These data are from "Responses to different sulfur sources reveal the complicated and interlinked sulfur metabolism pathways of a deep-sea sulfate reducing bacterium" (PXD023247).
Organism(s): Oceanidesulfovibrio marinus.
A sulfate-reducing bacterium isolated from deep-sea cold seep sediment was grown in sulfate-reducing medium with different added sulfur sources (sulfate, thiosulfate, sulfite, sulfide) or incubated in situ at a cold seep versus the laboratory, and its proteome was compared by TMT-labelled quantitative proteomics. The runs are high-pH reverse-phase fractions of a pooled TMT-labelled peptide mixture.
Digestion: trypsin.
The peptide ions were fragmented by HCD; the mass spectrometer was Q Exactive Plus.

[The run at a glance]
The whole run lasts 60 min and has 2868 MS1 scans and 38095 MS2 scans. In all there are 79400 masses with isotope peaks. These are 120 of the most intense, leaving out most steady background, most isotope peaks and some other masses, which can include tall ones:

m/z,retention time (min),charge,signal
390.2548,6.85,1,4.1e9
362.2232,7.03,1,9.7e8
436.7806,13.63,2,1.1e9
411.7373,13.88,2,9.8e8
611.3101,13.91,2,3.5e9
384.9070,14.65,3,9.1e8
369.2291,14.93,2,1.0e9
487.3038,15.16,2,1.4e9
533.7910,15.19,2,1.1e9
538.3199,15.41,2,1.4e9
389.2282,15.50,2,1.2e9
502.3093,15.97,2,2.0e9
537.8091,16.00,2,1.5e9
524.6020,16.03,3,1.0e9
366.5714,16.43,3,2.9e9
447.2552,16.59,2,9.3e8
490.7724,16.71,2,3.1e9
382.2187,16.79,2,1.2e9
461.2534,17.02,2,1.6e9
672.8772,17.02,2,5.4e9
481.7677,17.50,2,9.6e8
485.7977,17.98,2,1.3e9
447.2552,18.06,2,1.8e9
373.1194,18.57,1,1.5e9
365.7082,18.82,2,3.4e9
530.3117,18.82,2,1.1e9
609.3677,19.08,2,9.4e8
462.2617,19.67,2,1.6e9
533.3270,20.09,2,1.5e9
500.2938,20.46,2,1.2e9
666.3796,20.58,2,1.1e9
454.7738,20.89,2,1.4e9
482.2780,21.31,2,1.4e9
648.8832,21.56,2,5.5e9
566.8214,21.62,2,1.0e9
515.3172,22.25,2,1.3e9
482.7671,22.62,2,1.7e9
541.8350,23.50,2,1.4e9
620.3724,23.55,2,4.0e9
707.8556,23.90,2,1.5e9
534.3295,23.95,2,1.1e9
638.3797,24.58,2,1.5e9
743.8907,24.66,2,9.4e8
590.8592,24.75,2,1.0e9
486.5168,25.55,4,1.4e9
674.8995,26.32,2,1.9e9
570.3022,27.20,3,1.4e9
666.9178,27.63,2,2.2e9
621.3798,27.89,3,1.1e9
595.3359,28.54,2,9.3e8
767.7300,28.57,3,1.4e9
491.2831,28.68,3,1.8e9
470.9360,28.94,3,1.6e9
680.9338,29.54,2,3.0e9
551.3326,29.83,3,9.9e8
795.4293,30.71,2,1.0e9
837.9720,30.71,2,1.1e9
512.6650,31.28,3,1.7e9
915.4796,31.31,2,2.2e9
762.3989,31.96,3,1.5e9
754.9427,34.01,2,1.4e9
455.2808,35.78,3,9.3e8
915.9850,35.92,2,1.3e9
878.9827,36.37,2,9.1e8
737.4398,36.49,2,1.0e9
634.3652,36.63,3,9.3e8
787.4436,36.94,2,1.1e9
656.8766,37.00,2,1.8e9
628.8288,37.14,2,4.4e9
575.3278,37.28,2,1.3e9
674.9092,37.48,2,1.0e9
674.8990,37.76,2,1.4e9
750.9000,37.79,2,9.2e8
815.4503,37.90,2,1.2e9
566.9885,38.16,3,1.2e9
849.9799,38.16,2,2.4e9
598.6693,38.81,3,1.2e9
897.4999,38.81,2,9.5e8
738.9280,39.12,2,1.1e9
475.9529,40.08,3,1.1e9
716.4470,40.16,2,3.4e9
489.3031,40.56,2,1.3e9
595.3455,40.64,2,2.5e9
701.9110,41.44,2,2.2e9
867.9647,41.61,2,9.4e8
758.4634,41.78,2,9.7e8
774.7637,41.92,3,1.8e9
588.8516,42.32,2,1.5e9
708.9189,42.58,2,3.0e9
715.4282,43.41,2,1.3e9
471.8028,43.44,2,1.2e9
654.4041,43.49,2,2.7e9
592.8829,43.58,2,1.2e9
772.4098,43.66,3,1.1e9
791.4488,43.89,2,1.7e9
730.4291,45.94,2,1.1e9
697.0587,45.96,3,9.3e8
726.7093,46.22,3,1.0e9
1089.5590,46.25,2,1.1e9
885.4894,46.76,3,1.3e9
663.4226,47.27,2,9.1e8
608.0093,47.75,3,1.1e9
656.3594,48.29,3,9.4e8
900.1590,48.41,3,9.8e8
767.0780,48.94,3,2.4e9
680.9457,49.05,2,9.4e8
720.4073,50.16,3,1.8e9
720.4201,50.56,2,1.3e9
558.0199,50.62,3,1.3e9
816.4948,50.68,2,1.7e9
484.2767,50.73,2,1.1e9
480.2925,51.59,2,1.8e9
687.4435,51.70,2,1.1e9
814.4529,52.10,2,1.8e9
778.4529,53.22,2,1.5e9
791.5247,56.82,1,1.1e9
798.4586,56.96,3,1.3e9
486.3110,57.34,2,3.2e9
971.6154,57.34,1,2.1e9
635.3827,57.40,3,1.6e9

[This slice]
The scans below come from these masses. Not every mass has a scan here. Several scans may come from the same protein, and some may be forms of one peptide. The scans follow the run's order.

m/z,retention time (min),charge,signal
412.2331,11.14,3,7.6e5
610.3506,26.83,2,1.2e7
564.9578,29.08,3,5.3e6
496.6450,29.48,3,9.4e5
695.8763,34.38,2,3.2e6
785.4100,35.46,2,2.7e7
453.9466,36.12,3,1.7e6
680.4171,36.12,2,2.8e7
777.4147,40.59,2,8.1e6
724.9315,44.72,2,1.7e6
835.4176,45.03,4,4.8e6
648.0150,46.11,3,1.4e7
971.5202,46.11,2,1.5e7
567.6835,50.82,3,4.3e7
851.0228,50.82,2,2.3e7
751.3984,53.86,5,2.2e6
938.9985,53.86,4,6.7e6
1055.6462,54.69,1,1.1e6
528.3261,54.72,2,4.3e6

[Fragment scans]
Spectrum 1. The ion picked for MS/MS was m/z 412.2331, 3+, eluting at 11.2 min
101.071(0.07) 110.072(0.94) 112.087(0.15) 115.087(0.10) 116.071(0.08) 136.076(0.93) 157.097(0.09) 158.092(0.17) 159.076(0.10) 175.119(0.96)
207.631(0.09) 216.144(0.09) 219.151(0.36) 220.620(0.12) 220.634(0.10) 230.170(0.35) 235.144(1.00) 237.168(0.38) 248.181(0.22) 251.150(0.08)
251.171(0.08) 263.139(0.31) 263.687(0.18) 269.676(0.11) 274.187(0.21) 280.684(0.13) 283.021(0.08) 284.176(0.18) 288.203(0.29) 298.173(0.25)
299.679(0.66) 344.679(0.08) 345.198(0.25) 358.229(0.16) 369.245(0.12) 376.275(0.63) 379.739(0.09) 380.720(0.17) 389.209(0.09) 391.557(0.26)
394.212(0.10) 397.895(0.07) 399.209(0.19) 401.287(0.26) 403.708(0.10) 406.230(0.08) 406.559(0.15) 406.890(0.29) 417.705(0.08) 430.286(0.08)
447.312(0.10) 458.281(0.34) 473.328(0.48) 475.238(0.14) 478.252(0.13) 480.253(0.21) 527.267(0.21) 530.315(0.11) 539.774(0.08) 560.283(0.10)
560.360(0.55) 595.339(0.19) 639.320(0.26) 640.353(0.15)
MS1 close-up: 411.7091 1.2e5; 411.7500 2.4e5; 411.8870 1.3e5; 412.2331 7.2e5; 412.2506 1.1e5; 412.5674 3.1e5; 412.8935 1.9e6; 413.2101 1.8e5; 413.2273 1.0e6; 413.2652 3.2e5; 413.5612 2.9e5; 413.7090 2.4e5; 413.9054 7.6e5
Marked peaks:
y1 175.119
y3 399.209
y4 527.267
y5 640.353
y6++ 389.209
b1 345.198
b2 458.281
b3 595.339
b3++ 298.173
y1-NH3 158.092
a2 430.286
parent-H2O+++ 406.230
parent-NH3+++ 406.559
immonium Q 101.071
immonium H 110.072
immonium R-NH3 112.087
intact tag 230.170
Peptide: [+229.1629]-DIHLQSHR, probability 99%
Protein: histidine kinase (E8L03_17180, A0ABX6NIT4)

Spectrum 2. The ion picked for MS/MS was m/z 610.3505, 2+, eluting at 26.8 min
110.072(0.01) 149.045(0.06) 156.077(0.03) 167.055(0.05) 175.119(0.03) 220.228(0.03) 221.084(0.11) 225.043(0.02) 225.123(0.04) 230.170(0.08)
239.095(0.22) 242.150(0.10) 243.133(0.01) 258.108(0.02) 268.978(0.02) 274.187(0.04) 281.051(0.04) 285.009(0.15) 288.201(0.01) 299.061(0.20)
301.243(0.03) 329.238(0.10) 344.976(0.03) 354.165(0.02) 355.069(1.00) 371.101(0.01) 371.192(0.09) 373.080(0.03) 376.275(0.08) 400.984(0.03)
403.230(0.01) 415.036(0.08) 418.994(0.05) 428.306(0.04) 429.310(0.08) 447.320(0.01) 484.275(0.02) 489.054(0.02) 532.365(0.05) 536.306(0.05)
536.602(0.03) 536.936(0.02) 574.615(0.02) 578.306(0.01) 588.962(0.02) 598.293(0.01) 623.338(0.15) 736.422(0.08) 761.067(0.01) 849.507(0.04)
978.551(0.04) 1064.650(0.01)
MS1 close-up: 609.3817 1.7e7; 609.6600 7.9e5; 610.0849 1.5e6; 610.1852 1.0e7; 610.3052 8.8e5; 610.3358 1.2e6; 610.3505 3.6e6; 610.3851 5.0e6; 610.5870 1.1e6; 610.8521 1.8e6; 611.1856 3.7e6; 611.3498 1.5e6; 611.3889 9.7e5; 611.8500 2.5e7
Marked peaks:
y1 376.275
y2 536.306
y3 623.338
y4 736.422
y5 849.507
y6 978.551
b2 242.150
b3 371.192
b4 484.275
b2-NH3 225.123
b3-NH3 354.165
intact tag 230.170
Peptide: LQELLSC[+57.0215]K[+229.1629], probability 99%
Protein: UTP--glucose-1-phosphate uridylyltransferase (galU, A0A6P1ZF85)

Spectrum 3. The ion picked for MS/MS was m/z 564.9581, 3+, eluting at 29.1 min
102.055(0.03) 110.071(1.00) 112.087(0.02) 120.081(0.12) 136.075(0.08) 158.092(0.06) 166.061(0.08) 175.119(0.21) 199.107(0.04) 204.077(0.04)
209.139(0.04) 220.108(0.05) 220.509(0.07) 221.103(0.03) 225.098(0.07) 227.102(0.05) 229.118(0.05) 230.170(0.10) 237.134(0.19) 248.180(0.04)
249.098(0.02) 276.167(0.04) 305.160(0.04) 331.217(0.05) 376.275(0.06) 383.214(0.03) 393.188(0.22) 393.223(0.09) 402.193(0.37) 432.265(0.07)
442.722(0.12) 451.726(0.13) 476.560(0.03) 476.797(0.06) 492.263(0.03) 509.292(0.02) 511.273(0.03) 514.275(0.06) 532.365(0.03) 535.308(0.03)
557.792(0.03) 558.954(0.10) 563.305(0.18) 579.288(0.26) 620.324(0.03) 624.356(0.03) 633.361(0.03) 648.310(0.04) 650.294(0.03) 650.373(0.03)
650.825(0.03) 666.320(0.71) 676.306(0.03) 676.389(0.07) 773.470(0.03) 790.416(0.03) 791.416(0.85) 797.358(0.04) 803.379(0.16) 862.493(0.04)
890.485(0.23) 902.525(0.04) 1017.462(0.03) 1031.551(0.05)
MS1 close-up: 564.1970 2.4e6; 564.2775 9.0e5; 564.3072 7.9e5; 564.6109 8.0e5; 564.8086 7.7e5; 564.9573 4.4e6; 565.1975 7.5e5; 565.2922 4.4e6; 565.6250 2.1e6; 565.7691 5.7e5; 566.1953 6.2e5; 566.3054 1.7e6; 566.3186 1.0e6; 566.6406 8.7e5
Marked peaks:
y1 175.119
y3 393.223
y5 579.288
y6 666.320
y7 803.379
y7++ 402.193
y8++ 451.726
b1 331.217
b2 432.265
b3 563.305
b4 676.389
b5 791.416
b6 890.485
b7++ 514.275
b8++ 557.792
b10++ 650.825
y1-NH3 158.092
y2-NH3 305.160
y6-H2O 648.310
y7-H2O++ 393.188
y8-H2O++ 442.722
a3 535.308
a6 862.493
parent-H2O+++ 558.954
VH-CO internal 209.139
HS internal 225.098
LD internal 229.118
VH internal 237.134
immonium E 102.055
immonium H 110.071
immonium R-NH3 112.087
immonium F 120.081
intact tag 230.170
Peptide: [+229.1629]-TTMLDVHSGEAFR, probability 99%
Protein: ABC transporter substrate-binding protein (DQK91_00805, A0A6P1ZPN6)

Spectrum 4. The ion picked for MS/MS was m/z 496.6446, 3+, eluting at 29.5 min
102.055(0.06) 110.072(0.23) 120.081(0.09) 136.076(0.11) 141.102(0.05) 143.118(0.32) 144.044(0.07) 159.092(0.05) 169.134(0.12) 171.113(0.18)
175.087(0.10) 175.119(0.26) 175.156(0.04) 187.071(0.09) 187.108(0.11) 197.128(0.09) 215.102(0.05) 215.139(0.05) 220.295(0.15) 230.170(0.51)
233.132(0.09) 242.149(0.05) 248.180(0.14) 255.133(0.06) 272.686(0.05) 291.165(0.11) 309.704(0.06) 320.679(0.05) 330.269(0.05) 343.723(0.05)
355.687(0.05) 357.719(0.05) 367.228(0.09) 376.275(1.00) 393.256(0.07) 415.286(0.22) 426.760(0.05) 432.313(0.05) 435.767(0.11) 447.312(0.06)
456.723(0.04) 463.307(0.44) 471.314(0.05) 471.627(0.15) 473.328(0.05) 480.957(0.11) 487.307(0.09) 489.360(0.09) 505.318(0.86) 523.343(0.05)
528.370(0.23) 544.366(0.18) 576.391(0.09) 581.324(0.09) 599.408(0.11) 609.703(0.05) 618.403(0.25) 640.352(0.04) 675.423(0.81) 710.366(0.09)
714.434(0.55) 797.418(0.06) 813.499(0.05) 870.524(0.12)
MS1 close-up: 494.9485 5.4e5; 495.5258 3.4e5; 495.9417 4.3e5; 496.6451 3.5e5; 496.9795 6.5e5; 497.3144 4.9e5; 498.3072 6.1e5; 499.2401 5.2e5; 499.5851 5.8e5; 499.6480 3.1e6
Marked peaks:
y1 376.275
y2 505.318
y3 618.403
y3++ 309.704
y4 675.423
b2 415.286
b3 528.370
b4 599.408
b5 714.434
b5++ 357.719
b6 813.499
b7 870.524
b7++ 435.767
y2-H2O 487.307
b7-H2O++ 426.760
a1 330.269
GL-CO internal 143.118
GL internal 171.113
AD internal 187.071
DV-CO internal 187.108
DV internal 215.102
GLA internal 242.149
immonium E 102.055
intact tag 230.170
Peptide: K[+229.1629]GLADVGLEK[+229.1629], probability 95%
Protein: ABC transporter (DQK91_21150, A0A6P1ZDX6)

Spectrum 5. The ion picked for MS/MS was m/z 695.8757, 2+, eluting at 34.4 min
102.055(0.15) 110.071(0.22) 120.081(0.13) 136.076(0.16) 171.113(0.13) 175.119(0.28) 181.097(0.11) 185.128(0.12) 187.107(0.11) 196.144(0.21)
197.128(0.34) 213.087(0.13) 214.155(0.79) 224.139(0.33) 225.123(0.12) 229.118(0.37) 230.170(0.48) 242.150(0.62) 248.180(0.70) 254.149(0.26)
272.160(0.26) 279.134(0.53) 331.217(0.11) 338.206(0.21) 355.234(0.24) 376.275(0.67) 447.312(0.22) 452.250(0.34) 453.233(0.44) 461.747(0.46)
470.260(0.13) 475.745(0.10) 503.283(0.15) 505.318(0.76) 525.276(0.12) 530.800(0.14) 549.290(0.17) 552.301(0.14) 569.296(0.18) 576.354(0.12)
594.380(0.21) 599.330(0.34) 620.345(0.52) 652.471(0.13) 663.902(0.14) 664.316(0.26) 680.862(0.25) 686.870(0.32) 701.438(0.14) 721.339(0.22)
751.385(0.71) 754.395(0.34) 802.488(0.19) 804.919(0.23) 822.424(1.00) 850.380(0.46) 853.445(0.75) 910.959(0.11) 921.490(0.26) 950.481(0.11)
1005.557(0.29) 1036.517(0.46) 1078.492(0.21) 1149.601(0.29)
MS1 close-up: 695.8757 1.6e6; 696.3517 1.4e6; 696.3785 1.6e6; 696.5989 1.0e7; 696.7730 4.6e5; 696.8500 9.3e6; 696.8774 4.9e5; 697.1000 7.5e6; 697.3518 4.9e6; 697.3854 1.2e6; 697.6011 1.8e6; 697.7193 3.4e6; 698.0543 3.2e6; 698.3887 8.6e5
Marked peaks:
y1 376.275
y2 505.318
y3 620.345
y4 751.385
y5 822.424
y6 921.490
y7 1036.517
y8 1149.601
b2 242.150
b3 355.234
b4 470.260
b2-H2O 224.139
b2-NH3 225.123
b3-NH3 338.206
b4-H2O 452.250
b4-NH3 453.233
b5-NH3 552.301
a2 214.155
parent-H2O++ 686.870
VA internal 171.113
ID internal 229.118
immonium E 102.055
intact tag 230.170
Peptide: QLIDVAMDEK[+229.1629], probability 99%
Protein: UTP--glucose-1-phosphate uridylyltransferase (galU, A0A6P1ZF85)

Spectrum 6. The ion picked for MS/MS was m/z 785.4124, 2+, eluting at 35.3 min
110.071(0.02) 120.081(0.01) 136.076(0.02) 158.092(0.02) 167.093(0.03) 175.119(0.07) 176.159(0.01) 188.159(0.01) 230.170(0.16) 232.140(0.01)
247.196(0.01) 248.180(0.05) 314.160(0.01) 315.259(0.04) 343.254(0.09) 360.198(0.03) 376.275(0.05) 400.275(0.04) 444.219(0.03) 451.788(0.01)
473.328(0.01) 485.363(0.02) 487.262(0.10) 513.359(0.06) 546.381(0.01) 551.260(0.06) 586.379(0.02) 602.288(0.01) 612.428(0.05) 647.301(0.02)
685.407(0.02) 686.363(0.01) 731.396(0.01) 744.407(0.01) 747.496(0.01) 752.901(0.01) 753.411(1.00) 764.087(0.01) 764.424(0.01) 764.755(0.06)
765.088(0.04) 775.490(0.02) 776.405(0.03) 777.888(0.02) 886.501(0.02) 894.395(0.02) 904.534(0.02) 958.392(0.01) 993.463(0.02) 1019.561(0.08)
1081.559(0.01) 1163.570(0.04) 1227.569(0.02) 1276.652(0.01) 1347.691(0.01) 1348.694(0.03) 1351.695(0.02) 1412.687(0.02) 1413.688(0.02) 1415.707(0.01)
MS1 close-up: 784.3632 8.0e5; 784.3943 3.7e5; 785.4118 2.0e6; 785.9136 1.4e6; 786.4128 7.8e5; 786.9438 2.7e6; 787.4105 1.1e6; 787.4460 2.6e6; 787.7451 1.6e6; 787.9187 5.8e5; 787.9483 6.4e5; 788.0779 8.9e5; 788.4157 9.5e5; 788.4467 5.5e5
Marked peaks:
y1 175.119
y2 232.140
y5 551.260
y8 958.392
y11 1227.569
b1 343.254
b2 400.275
b3 513.359
b4 612.428
b5 775.490
b6 904.534
b7 1019.561
y1-NH3 158.092
y5-CH4SO 487.262
y6-CH4SO 602.288
y8-CH4SO 894.395
y9-CH4SO 993.463
y11-CH4SO 1163.570
a1 315.259
a3 485.363
a5 747.496
parent-CH4SO++ 753.411
parent-H2O++ 776.405
immonium Y 136.076
intact tag 230.170
Peptide: [+229.1629]-LGIVYEDTM[+15.9949]AGR, probability 99%
Protein: ABC transporter substrate-binding protein (DQK91_00805, A0A6P1ZPN6)

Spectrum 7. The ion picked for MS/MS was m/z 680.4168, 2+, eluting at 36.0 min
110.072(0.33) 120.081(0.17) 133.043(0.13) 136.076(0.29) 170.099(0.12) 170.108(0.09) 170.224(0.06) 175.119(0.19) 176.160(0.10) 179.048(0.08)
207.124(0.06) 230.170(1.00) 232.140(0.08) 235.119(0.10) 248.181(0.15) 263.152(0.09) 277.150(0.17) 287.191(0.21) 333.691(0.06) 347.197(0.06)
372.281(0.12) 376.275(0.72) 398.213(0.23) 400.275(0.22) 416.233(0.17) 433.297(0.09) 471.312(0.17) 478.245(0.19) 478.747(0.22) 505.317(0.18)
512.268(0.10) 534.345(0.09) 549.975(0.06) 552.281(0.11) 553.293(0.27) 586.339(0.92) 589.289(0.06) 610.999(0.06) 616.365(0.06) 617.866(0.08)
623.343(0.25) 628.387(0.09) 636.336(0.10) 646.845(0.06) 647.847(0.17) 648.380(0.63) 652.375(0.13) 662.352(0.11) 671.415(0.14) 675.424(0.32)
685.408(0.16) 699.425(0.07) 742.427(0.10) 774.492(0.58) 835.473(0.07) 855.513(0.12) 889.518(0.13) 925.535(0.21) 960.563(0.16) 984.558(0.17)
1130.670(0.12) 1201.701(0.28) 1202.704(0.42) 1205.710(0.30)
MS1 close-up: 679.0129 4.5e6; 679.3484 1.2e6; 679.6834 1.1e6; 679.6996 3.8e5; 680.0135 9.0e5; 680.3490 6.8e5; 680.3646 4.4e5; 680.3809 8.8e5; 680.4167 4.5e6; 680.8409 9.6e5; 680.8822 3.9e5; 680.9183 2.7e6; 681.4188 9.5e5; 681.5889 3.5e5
Against scan 4, the neutral mass is about 128.09 Da lighter. The peaks in common include scan 4's y1, y2 and y4. Moved by the same mass: scan 4's b2 to 287.191 (b1 here), b3 to 400.275 (b2 here), b4 to 471.312 (b3 here), b5 to 586.339 (b4 here), b6 to 685.408 (b5 here).
Marked peaks:
y1 376.275
y2 505.317
y4 675.424
y5 774.492
y6 889.518
y7 960.563
b1 287.191
b2 400.275
b3 471.312
b4 586.339
b5 685.408
b6 742.427
b7 855.513
b8 984.558
a2 372.281
parent-H2O++ 671.415
intact tag 230.170
Peptide: [+229.1629]-GLADVGLEK[+229.1629], probability 99%
Protein: ABC transporter (DQK91_21150, A0A6P1ZDX6)

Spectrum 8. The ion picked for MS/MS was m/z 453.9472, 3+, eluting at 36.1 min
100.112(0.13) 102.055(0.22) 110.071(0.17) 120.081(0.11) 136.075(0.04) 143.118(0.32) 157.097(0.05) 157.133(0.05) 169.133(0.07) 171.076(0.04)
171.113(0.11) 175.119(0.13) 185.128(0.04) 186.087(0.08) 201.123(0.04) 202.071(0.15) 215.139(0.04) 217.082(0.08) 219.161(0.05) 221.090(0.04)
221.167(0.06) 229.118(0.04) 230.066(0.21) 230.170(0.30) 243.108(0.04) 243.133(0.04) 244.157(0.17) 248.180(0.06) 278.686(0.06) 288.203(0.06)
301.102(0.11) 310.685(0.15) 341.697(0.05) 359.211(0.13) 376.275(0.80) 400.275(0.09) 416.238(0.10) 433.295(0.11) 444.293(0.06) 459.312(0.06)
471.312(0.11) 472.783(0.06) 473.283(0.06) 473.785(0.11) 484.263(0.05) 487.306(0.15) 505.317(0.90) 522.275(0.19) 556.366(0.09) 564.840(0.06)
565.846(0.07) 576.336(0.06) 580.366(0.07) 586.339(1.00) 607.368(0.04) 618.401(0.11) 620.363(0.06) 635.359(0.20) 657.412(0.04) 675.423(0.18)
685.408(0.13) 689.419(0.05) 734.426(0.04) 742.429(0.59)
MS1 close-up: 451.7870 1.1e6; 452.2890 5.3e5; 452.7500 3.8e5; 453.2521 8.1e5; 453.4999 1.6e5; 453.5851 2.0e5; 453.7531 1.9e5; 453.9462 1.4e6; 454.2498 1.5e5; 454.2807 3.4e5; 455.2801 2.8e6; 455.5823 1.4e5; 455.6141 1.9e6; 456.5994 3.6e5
The same neutral mass as scan 7, in a different charge state and at about the same time. Shared peaks include that scan's b2, b3, b4, b5, b6, y1, y2 and y4.
Marked peaks:
y1 376.275
y2 505.317
y3 618.401
y4 675.423
b2 400.275
b3 471.312
b4 586.339
b5 685.408
b6 742.429
y2-H2O 487.306
y2-H2O++ 244.157
y4-H2O 657.412
GL-CO internal 143.118
VG internal 157.097
LA-CO internal 157.133
GL internal 171.113
LA internal 185.128
LE-CO internal 215.139
LE internal 243.133
immonium E 102.055
intact tag 230.170
Peptide: [+229.1629]-GLADVGLEK[+229.1629], probability 99%
Protein: ABC transporter (DQK91_21150, A0A6P1ZDX6)

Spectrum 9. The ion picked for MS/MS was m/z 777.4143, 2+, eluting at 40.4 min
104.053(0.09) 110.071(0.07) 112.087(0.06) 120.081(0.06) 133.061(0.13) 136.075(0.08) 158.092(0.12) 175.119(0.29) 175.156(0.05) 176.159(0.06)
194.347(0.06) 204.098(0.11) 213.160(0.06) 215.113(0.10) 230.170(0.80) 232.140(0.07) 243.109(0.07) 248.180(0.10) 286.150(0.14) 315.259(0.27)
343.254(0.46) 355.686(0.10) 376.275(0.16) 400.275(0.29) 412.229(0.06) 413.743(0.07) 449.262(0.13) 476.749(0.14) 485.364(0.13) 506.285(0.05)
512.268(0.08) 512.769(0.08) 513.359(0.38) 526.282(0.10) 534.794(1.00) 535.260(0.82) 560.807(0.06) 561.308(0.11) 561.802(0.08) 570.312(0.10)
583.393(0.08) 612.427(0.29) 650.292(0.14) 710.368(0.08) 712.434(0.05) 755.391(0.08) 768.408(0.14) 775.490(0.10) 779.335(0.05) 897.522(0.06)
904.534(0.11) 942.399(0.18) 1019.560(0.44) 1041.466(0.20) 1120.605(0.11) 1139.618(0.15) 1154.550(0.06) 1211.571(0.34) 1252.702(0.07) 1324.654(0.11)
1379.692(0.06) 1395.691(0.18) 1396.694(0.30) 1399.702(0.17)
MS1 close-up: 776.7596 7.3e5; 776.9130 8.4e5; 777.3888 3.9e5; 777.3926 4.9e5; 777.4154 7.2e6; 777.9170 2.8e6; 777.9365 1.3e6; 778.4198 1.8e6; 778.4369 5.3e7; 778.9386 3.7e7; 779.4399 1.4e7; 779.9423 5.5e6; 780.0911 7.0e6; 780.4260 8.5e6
Compared with scan 6, this peptide measures about 16.00 Da lighter. The peaks in common include scan 6's b2, b3, b4, b5, b6, b7, y1 and y2. Shifted by that mass: that scan's y5 to 535.260, y8 to 942.399, y11 to 1211.571.
Marked peaks:
y1 175.119
y2 232.140
y5 535.260
y6 650.292
y7 779.335
y8 942.399
y9 1041.466
y10 1154.550
y11 1211.571
b1 343.254
b2 400.275
b3 513.359
b4 612.427
b5 775.490
b6 904.534
b7 1019.560
b8 1120.605
y1-NH3 158.092
y2-NH3 215.113
y3-NH3 286.150
a1 315.259
a3 485.364
parent-H2O++ 768.408
IV internal 213.160
immonium M 104.053
immonium R-NH3 112.087
immonium Y 136.075
intact tag 230.170
Peptide: [+229.1629]-LGIVYEDTMAGR, probability 99%
Protein: ABC transporter substrate-binding protein (DQK91_00805, A0A6P1ZPN6)

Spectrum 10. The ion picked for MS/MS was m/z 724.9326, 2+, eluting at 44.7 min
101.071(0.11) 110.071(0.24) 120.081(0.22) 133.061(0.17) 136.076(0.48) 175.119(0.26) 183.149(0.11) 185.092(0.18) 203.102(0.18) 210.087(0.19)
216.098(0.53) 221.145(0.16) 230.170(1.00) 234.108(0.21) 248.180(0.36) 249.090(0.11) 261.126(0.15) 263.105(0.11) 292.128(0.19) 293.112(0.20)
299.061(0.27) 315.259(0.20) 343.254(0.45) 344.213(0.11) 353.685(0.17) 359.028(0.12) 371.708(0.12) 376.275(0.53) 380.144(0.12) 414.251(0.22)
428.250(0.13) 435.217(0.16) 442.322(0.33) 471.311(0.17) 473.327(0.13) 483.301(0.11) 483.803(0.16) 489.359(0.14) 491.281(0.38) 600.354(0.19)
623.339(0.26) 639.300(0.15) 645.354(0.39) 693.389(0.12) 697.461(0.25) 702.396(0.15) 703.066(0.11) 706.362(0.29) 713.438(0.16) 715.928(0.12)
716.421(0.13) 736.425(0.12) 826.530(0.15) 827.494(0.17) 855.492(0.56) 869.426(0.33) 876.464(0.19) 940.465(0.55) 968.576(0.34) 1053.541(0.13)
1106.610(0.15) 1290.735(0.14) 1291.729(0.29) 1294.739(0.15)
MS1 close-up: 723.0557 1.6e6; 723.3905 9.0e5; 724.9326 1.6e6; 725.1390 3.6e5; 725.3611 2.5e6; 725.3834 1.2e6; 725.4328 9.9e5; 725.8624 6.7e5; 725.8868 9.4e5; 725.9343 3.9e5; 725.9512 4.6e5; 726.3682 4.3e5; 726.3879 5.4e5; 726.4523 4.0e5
Compared with scan 2, the neutral mass is about 229.16 Da heavier. Shared peaks include that scan's y1, y3 and y4. Shifted by that mass: that scan's b2 to 471.311, b3 to 600.354, b4 to 713.438.
Marked peaks:
y1 376.275
y3 623.339
y4 736.425
y7 1106.610
b1 343.254
b2 471.311
b3 600.354
b4 713.438
b5 826.530
a1 315.259
parent-H2O++ 715.928
parent-NH3++ 716.421
immonium Q 101.071
intact tag 230.170
Peptide: [+229.1629]-LQELLSC[+57.0215]K[+229.1629], probability 99%
Protein: UTP--glucose-1-phosphate uridylyltransferase (galU, A0A6P1ZF85)

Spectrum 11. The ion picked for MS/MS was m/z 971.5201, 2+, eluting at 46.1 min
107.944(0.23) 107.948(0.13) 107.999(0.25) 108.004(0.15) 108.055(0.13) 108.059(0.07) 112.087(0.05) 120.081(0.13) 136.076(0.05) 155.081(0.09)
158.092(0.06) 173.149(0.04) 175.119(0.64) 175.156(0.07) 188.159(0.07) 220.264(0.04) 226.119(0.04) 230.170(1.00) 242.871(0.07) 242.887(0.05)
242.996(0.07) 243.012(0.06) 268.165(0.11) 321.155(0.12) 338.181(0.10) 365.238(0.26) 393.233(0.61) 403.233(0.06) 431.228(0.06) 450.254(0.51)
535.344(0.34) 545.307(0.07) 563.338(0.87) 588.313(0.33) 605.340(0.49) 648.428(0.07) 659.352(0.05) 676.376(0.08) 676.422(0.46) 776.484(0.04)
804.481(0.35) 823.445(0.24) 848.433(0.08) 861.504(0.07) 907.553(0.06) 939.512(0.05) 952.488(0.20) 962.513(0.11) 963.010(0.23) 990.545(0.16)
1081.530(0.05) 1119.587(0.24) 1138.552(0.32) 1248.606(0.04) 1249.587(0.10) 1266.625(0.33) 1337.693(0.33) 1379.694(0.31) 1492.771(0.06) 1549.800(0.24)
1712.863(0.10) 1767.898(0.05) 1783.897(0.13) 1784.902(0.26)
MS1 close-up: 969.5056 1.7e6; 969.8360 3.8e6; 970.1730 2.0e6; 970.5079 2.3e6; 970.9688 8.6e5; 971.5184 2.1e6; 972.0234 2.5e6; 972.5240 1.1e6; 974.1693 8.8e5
Marked peaks:
y1 175.119
y2 338.181
y5 605.340
y6 676.376
y7 823.445
y8 952.488
y9 1081.530
y10 1138.552
y12 1379.694
y13 1492.771
y14 1549.800
b1 393.233
b2 450.254
b3 563.338
b4 676.422
b5 804.481
b6 861.504
b7 990.545
b8 1119.587
b10 1337.693
b14 1767.898
y1-NH3 158.092
y2-NH3 321.155
y5-NH3 588.313
y6-NH3 659.352
y11-H2O 1248.606
y11-NH3 1249.587
a1 365.238
a3 535.344
a4 648.428
a5 776.484
parent-H2O++ 962.513
parent-NH3++ 963.010
PG internal 155.081
APG internal 226.119
PGL internal 268.165
PGLY internal 431.228
immonium R-NH3 112.087
immonium F 120.081
immonium Y 136.076
intact tag 230.170
Peptide: [+229.1629]-YGIIQGEEFAPGLYR, probability 99%
Protein: UTP--glucose-1-phosphate uridylyltransferase (galU, A0A6P1ZF85)

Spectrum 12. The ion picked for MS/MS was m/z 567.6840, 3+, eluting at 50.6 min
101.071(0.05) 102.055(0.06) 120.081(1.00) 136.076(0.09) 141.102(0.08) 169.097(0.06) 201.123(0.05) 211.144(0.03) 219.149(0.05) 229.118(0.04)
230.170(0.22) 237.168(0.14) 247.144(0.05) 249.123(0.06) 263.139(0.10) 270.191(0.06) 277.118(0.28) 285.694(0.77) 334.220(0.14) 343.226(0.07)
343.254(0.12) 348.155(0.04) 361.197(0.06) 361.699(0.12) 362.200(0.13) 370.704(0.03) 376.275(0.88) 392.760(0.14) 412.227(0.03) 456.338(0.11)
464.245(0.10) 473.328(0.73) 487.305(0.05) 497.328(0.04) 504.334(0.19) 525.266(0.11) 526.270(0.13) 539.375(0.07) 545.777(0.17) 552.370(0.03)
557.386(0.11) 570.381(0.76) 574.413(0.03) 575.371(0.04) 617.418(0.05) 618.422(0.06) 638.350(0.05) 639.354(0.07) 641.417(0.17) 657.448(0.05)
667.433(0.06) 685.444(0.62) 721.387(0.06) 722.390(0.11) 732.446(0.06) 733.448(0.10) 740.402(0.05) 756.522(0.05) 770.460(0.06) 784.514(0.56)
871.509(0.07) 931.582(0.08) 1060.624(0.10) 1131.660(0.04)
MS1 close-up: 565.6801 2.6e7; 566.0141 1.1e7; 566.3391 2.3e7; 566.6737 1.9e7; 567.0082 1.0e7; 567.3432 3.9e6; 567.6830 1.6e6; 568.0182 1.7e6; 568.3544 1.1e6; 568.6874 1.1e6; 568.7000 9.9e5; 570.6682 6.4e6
Marked peaks:
y1 376.275
y2 473.328
y2++ 237.168
y3 570.381
y3++ 285.694
y4 641.417
y5 770.460
b1 343.254
b2 456.338
b3 557.386
b4 685.444
b5 784.514
b6 931.582
b7 1060.624
b8 1131.660
y3-H2O 552.370
b3-H2O 539.375
b4-H2O 667.433
a4 657.448
a5 756.522
AP-CO internal 141.102
AP internal 169.097
VF-CO internal 219.149
VF internal 247.144
FE-CO internal 249.123
FE internal 277.118
FEA internal 348.155
immonium Q 101.071
immonium E 102.055
immonium F 120.081
intact tag 230.170
Peptide: [+229.1629]-LLTQVFEAPPK[+229.1629], probability 99%
Protein: ABC transporter substrate-binding protein (DQK91_00805, A0A6P1ZPN6)

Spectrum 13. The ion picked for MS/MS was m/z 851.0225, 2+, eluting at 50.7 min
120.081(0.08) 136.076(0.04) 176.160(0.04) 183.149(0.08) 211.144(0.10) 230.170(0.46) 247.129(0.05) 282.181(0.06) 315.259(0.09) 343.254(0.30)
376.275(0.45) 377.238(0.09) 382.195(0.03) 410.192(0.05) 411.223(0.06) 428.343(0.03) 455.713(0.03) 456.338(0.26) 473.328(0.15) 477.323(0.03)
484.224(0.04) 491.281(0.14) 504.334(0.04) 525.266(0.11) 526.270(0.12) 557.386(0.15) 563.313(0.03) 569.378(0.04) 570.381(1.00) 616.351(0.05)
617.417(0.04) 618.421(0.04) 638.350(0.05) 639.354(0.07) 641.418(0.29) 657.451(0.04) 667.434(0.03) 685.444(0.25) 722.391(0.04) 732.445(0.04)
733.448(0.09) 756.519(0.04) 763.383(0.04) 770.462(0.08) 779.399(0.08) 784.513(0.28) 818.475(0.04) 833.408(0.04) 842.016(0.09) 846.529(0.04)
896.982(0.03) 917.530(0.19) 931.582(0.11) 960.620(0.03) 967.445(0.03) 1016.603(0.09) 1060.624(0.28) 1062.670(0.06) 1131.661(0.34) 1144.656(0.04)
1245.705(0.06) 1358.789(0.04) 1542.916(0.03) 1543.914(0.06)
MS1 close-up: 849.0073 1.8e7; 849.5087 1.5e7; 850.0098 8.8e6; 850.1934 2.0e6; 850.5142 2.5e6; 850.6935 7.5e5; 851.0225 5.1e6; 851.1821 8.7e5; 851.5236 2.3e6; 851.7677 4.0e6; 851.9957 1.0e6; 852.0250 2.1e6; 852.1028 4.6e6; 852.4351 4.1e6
Same neutral mass as scan 12, at another charge and at about the same time. Shared peaks include that scan's b6, b7, b8, y1, y2, y3, y4 and y5.
Marked peaks:
y1 376.275
y2 473.328
y3 570.381
y4 641.418
y5 770.462
y6 917.530
y7 1016.603
y8 1144.656
y9 1245.705
y10 1358.789
b1 343.254
b2 456.338
b3 557.386
b4 685.444
b5 784.513
b6 931.582
b7 1060.624
b8 1131.661
b4-H2O 667.434
a1 315.259
a2 428.343
a4 657.451
a5 756.519
parent-H2O++ 842.016
immonium F 120.081
intact tag 230.170
Peptide: [+229.1629]-LLTQVFEAPPK[+229.1629], probability 99%
Protein: ABC transporter substrate-binding protein (DQK91_00805, A0A6P1ZPN6)

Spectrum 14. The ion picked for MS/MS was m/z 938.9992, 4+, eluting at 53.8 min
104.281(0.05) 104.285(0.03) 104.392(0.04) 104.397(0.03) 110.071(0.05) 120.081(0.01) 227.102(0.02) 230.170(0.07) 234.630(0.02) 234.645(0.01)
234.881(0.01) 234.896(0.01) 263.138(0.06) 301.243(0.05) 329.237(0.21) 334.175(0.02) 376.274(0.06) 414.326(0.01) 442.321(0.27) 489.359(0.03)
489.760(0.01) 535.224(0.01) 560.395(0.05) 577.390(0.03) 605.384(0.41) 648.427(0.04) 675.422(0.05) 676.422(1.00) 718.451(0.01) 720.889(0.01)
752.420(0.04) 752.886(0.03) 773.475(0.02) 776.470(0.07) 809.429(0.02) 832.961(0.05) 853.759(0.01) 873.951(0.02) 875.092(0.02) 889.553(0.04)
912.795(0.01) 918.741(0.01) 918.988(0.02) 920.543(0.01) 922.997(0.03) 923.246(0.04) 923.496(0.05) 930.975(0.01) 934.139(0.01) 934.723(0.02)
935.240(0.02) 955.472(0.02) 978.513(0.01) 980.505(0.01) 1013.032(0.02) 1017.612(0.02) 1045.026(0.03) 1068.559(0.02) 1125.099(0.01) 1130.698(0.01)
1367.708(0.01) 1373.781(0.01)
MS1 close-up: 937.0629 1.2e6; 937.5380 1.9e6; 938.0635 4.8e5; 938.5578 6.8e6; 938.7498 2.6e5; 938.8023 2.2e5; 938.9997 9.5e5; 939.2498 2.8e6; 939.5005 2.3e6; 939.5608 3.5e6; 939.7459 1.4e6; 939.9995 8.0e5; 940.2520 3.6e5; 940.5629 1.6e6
Marked peaks:
y1 376.274
y2 489.359
y3 560.395
y4 675.422
y5 776.470
y6 889.553
y7 1017.612
y8 1130.698
y11 1373.781
y14++ 832.961
y18++ 1068.559
y19++ 1125.099
b3 605.384
b4 752.420
b6 978.513
b9 1367.708
b10++ 752.886
b11++ 809.429
b12++ 873.951
b13++ 930.975
b14++ 980.505
b15++ 1045.026
b21+++ 875.092
b22+++ 912.795
b23+++ 955.472
a3 577.390
parent-CH4SO++++ 922.997
PGHGGE internal 535.224
immonium H 110.071
immonium F 120.081
intact tag 230.170
parent-CH4SO++++ M+1 923.246
parent-CH4SO++++ M+2 923.496
Peptide: [+229.1629]-YVLM[+15.9949]PEIFEHLENVEPGHGGEIQLTDALK[+229.1629], probability 98%
Protein: UTP--glucose-1-phosphate uridylyltransferase (galU, A0A6P1ZF85)

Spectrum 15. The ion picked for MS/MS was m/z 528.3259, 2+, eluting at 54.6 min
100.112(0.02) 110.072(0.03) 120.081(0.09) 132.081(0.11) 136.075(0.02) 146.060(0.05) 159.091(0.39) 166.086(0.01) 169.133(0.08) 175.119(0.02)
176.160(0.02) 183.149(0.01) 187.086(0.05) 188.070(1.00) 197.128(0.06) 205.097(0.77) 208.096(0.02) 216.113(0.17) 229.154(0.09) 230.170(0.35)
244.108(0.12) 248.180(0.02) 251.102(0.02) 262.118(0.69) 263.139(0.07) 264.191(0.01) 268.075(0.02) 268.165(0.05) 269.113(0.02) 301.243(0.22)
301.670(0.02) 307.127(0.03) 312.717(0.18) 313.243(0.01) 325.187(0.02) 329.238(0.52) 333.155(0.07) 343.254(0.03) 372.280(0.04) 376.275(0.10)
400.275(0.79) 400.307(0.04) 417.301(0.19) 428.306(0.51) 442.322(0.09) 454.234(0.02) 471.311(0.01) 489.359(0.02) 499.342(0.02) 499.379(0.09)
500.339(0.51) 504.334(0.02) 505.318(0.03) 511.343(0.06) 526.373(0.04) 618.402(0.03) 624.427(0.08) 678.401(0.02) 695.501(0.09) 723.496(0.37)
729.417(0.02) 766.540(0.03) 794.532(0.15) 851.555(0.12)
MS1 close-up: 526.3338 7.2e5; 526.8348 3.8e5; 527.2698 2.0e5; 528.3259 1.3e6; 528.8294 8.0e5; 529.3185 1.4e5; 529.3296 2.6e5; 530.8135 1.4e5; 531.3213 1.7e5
Marked peaks:
y1 205.097
y2 262.118
y3 333.155
b1 329.238
b2 428.306
b4 624.427
b5 723.496
b6 794.532
b7 851.555
y1-H2O 187.086
y2-H2O 244.108
a1 301.243
a2 400.307
a3 499.379
a5 695.501
a6 766.540
VP-CO internal 169.133
VP internal 197.128
PVA internal 268.165
PVAG internal 325.187
immonium W 159.091
intact tag 230.170
Peptide: [+229.1629]-VVVPVAGW, probability 99%
Protein: UTP--glucose-1-phosphate uridylyltransferase (galU, A0A6P1ZF85)

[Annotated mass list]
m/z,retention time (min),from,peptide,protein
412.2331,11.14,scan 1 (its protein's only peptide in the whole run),[+229.1629]-DIHLQSHR,histidine kinase (A0ABX6NIT4) (rests on one peptide)
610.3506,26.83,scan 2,LQELLSC[+57.0215]K[+229.1629],galU
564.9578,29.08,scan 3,[+229.1629]-TTMLDVHSGEAFR,ABC transporter substrate-binding protein (A0A6P1ZPN6)
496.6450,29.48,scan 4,K[+229.1629]GLADVGLEK[+229.1629],ABC transporter (A0A6P1ZDX6)
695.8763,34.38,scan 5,QLIDVAMDEK[+229.1629],galU
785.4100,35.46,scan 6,[+229.1629]-LGIVYEDTM[+15.9949]AGR,ABC transporter substrate-binding protein (A0A6P1ZPN6)
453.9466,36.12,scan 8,[+229.1629]-GLADVGLEK[+229.1629],ABC transporter (A0A6P1ZDX6)
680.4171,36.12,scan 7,[+229.1629]-GLADVGLEK[+229.1629],ABC transporter (A0A6P1ZDX6)
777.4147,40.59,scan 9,[+229.1629]-LGIVYEDTMAGR,ABC transporter substrate-binding protein (A0A6P1ZPN6)
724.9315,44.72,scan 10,[+229.1629]-LQELLSC[+57.0215]K[+229.1629],galU
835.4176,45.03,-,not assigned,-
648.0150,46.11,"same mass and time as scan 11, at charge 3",[+229.1629]-YGIIQGEEFAPGLYR,galU
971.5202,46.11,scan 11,[+229.1629]-YGIIQGEEFAPGLYR,galU
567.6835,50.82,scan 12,[+229.1629]-LLTQVFEAPPK[+229.1629],ABC transporter substrate-binding protein (A0A6P1ZPN6)
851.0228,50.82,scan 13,[+229.1629]-LLTQVFEAPPK[+229.1629],ABC transporter substrate-binding protein (A0A6P1ZPN6)
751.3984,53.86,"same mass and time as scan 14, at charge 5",[+229.1629]-YVLM[+15.9949]PEIFEHLENVEPGHGGEIQLTDALK[+229.1629],galU
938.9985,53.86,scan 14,[+229.1629]-YVLM[+15.9949]PEIFEHLENVEPGHGGEIQLTDALK[+229.1629],galU
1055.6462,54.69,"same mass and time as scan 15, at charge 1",[+229.1629]-VVVPVAGW,galU
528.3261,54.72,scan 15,[+229.1629]-VVVPVAGW,galU

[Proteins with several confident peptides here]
- Scans 2, 5, 10, 11, 14 and 15: 5 peptides of UTP--glucose-1-phosphate uridylyltransferase (galU, A0A6P1ZF85). These scans cover residues 6-13, 143-152, 169-183, 206-234 and 282-289 of its 289 residues.
- Scans 3, 6, 9, 12 and 13: 3 peptides of ABC transporter substrate-binding protein (DQK91_00805, A0A6P1ZPN6). These scans cover residues 213-224, 247-259 and 346-356 of its 393 residues.
- Scans 4, 7 and 8: 2 peptides of ABC transporter (DQK91_21150, A0A6P1ZDX6). These scans cover residues 129-138 of its 237 residues.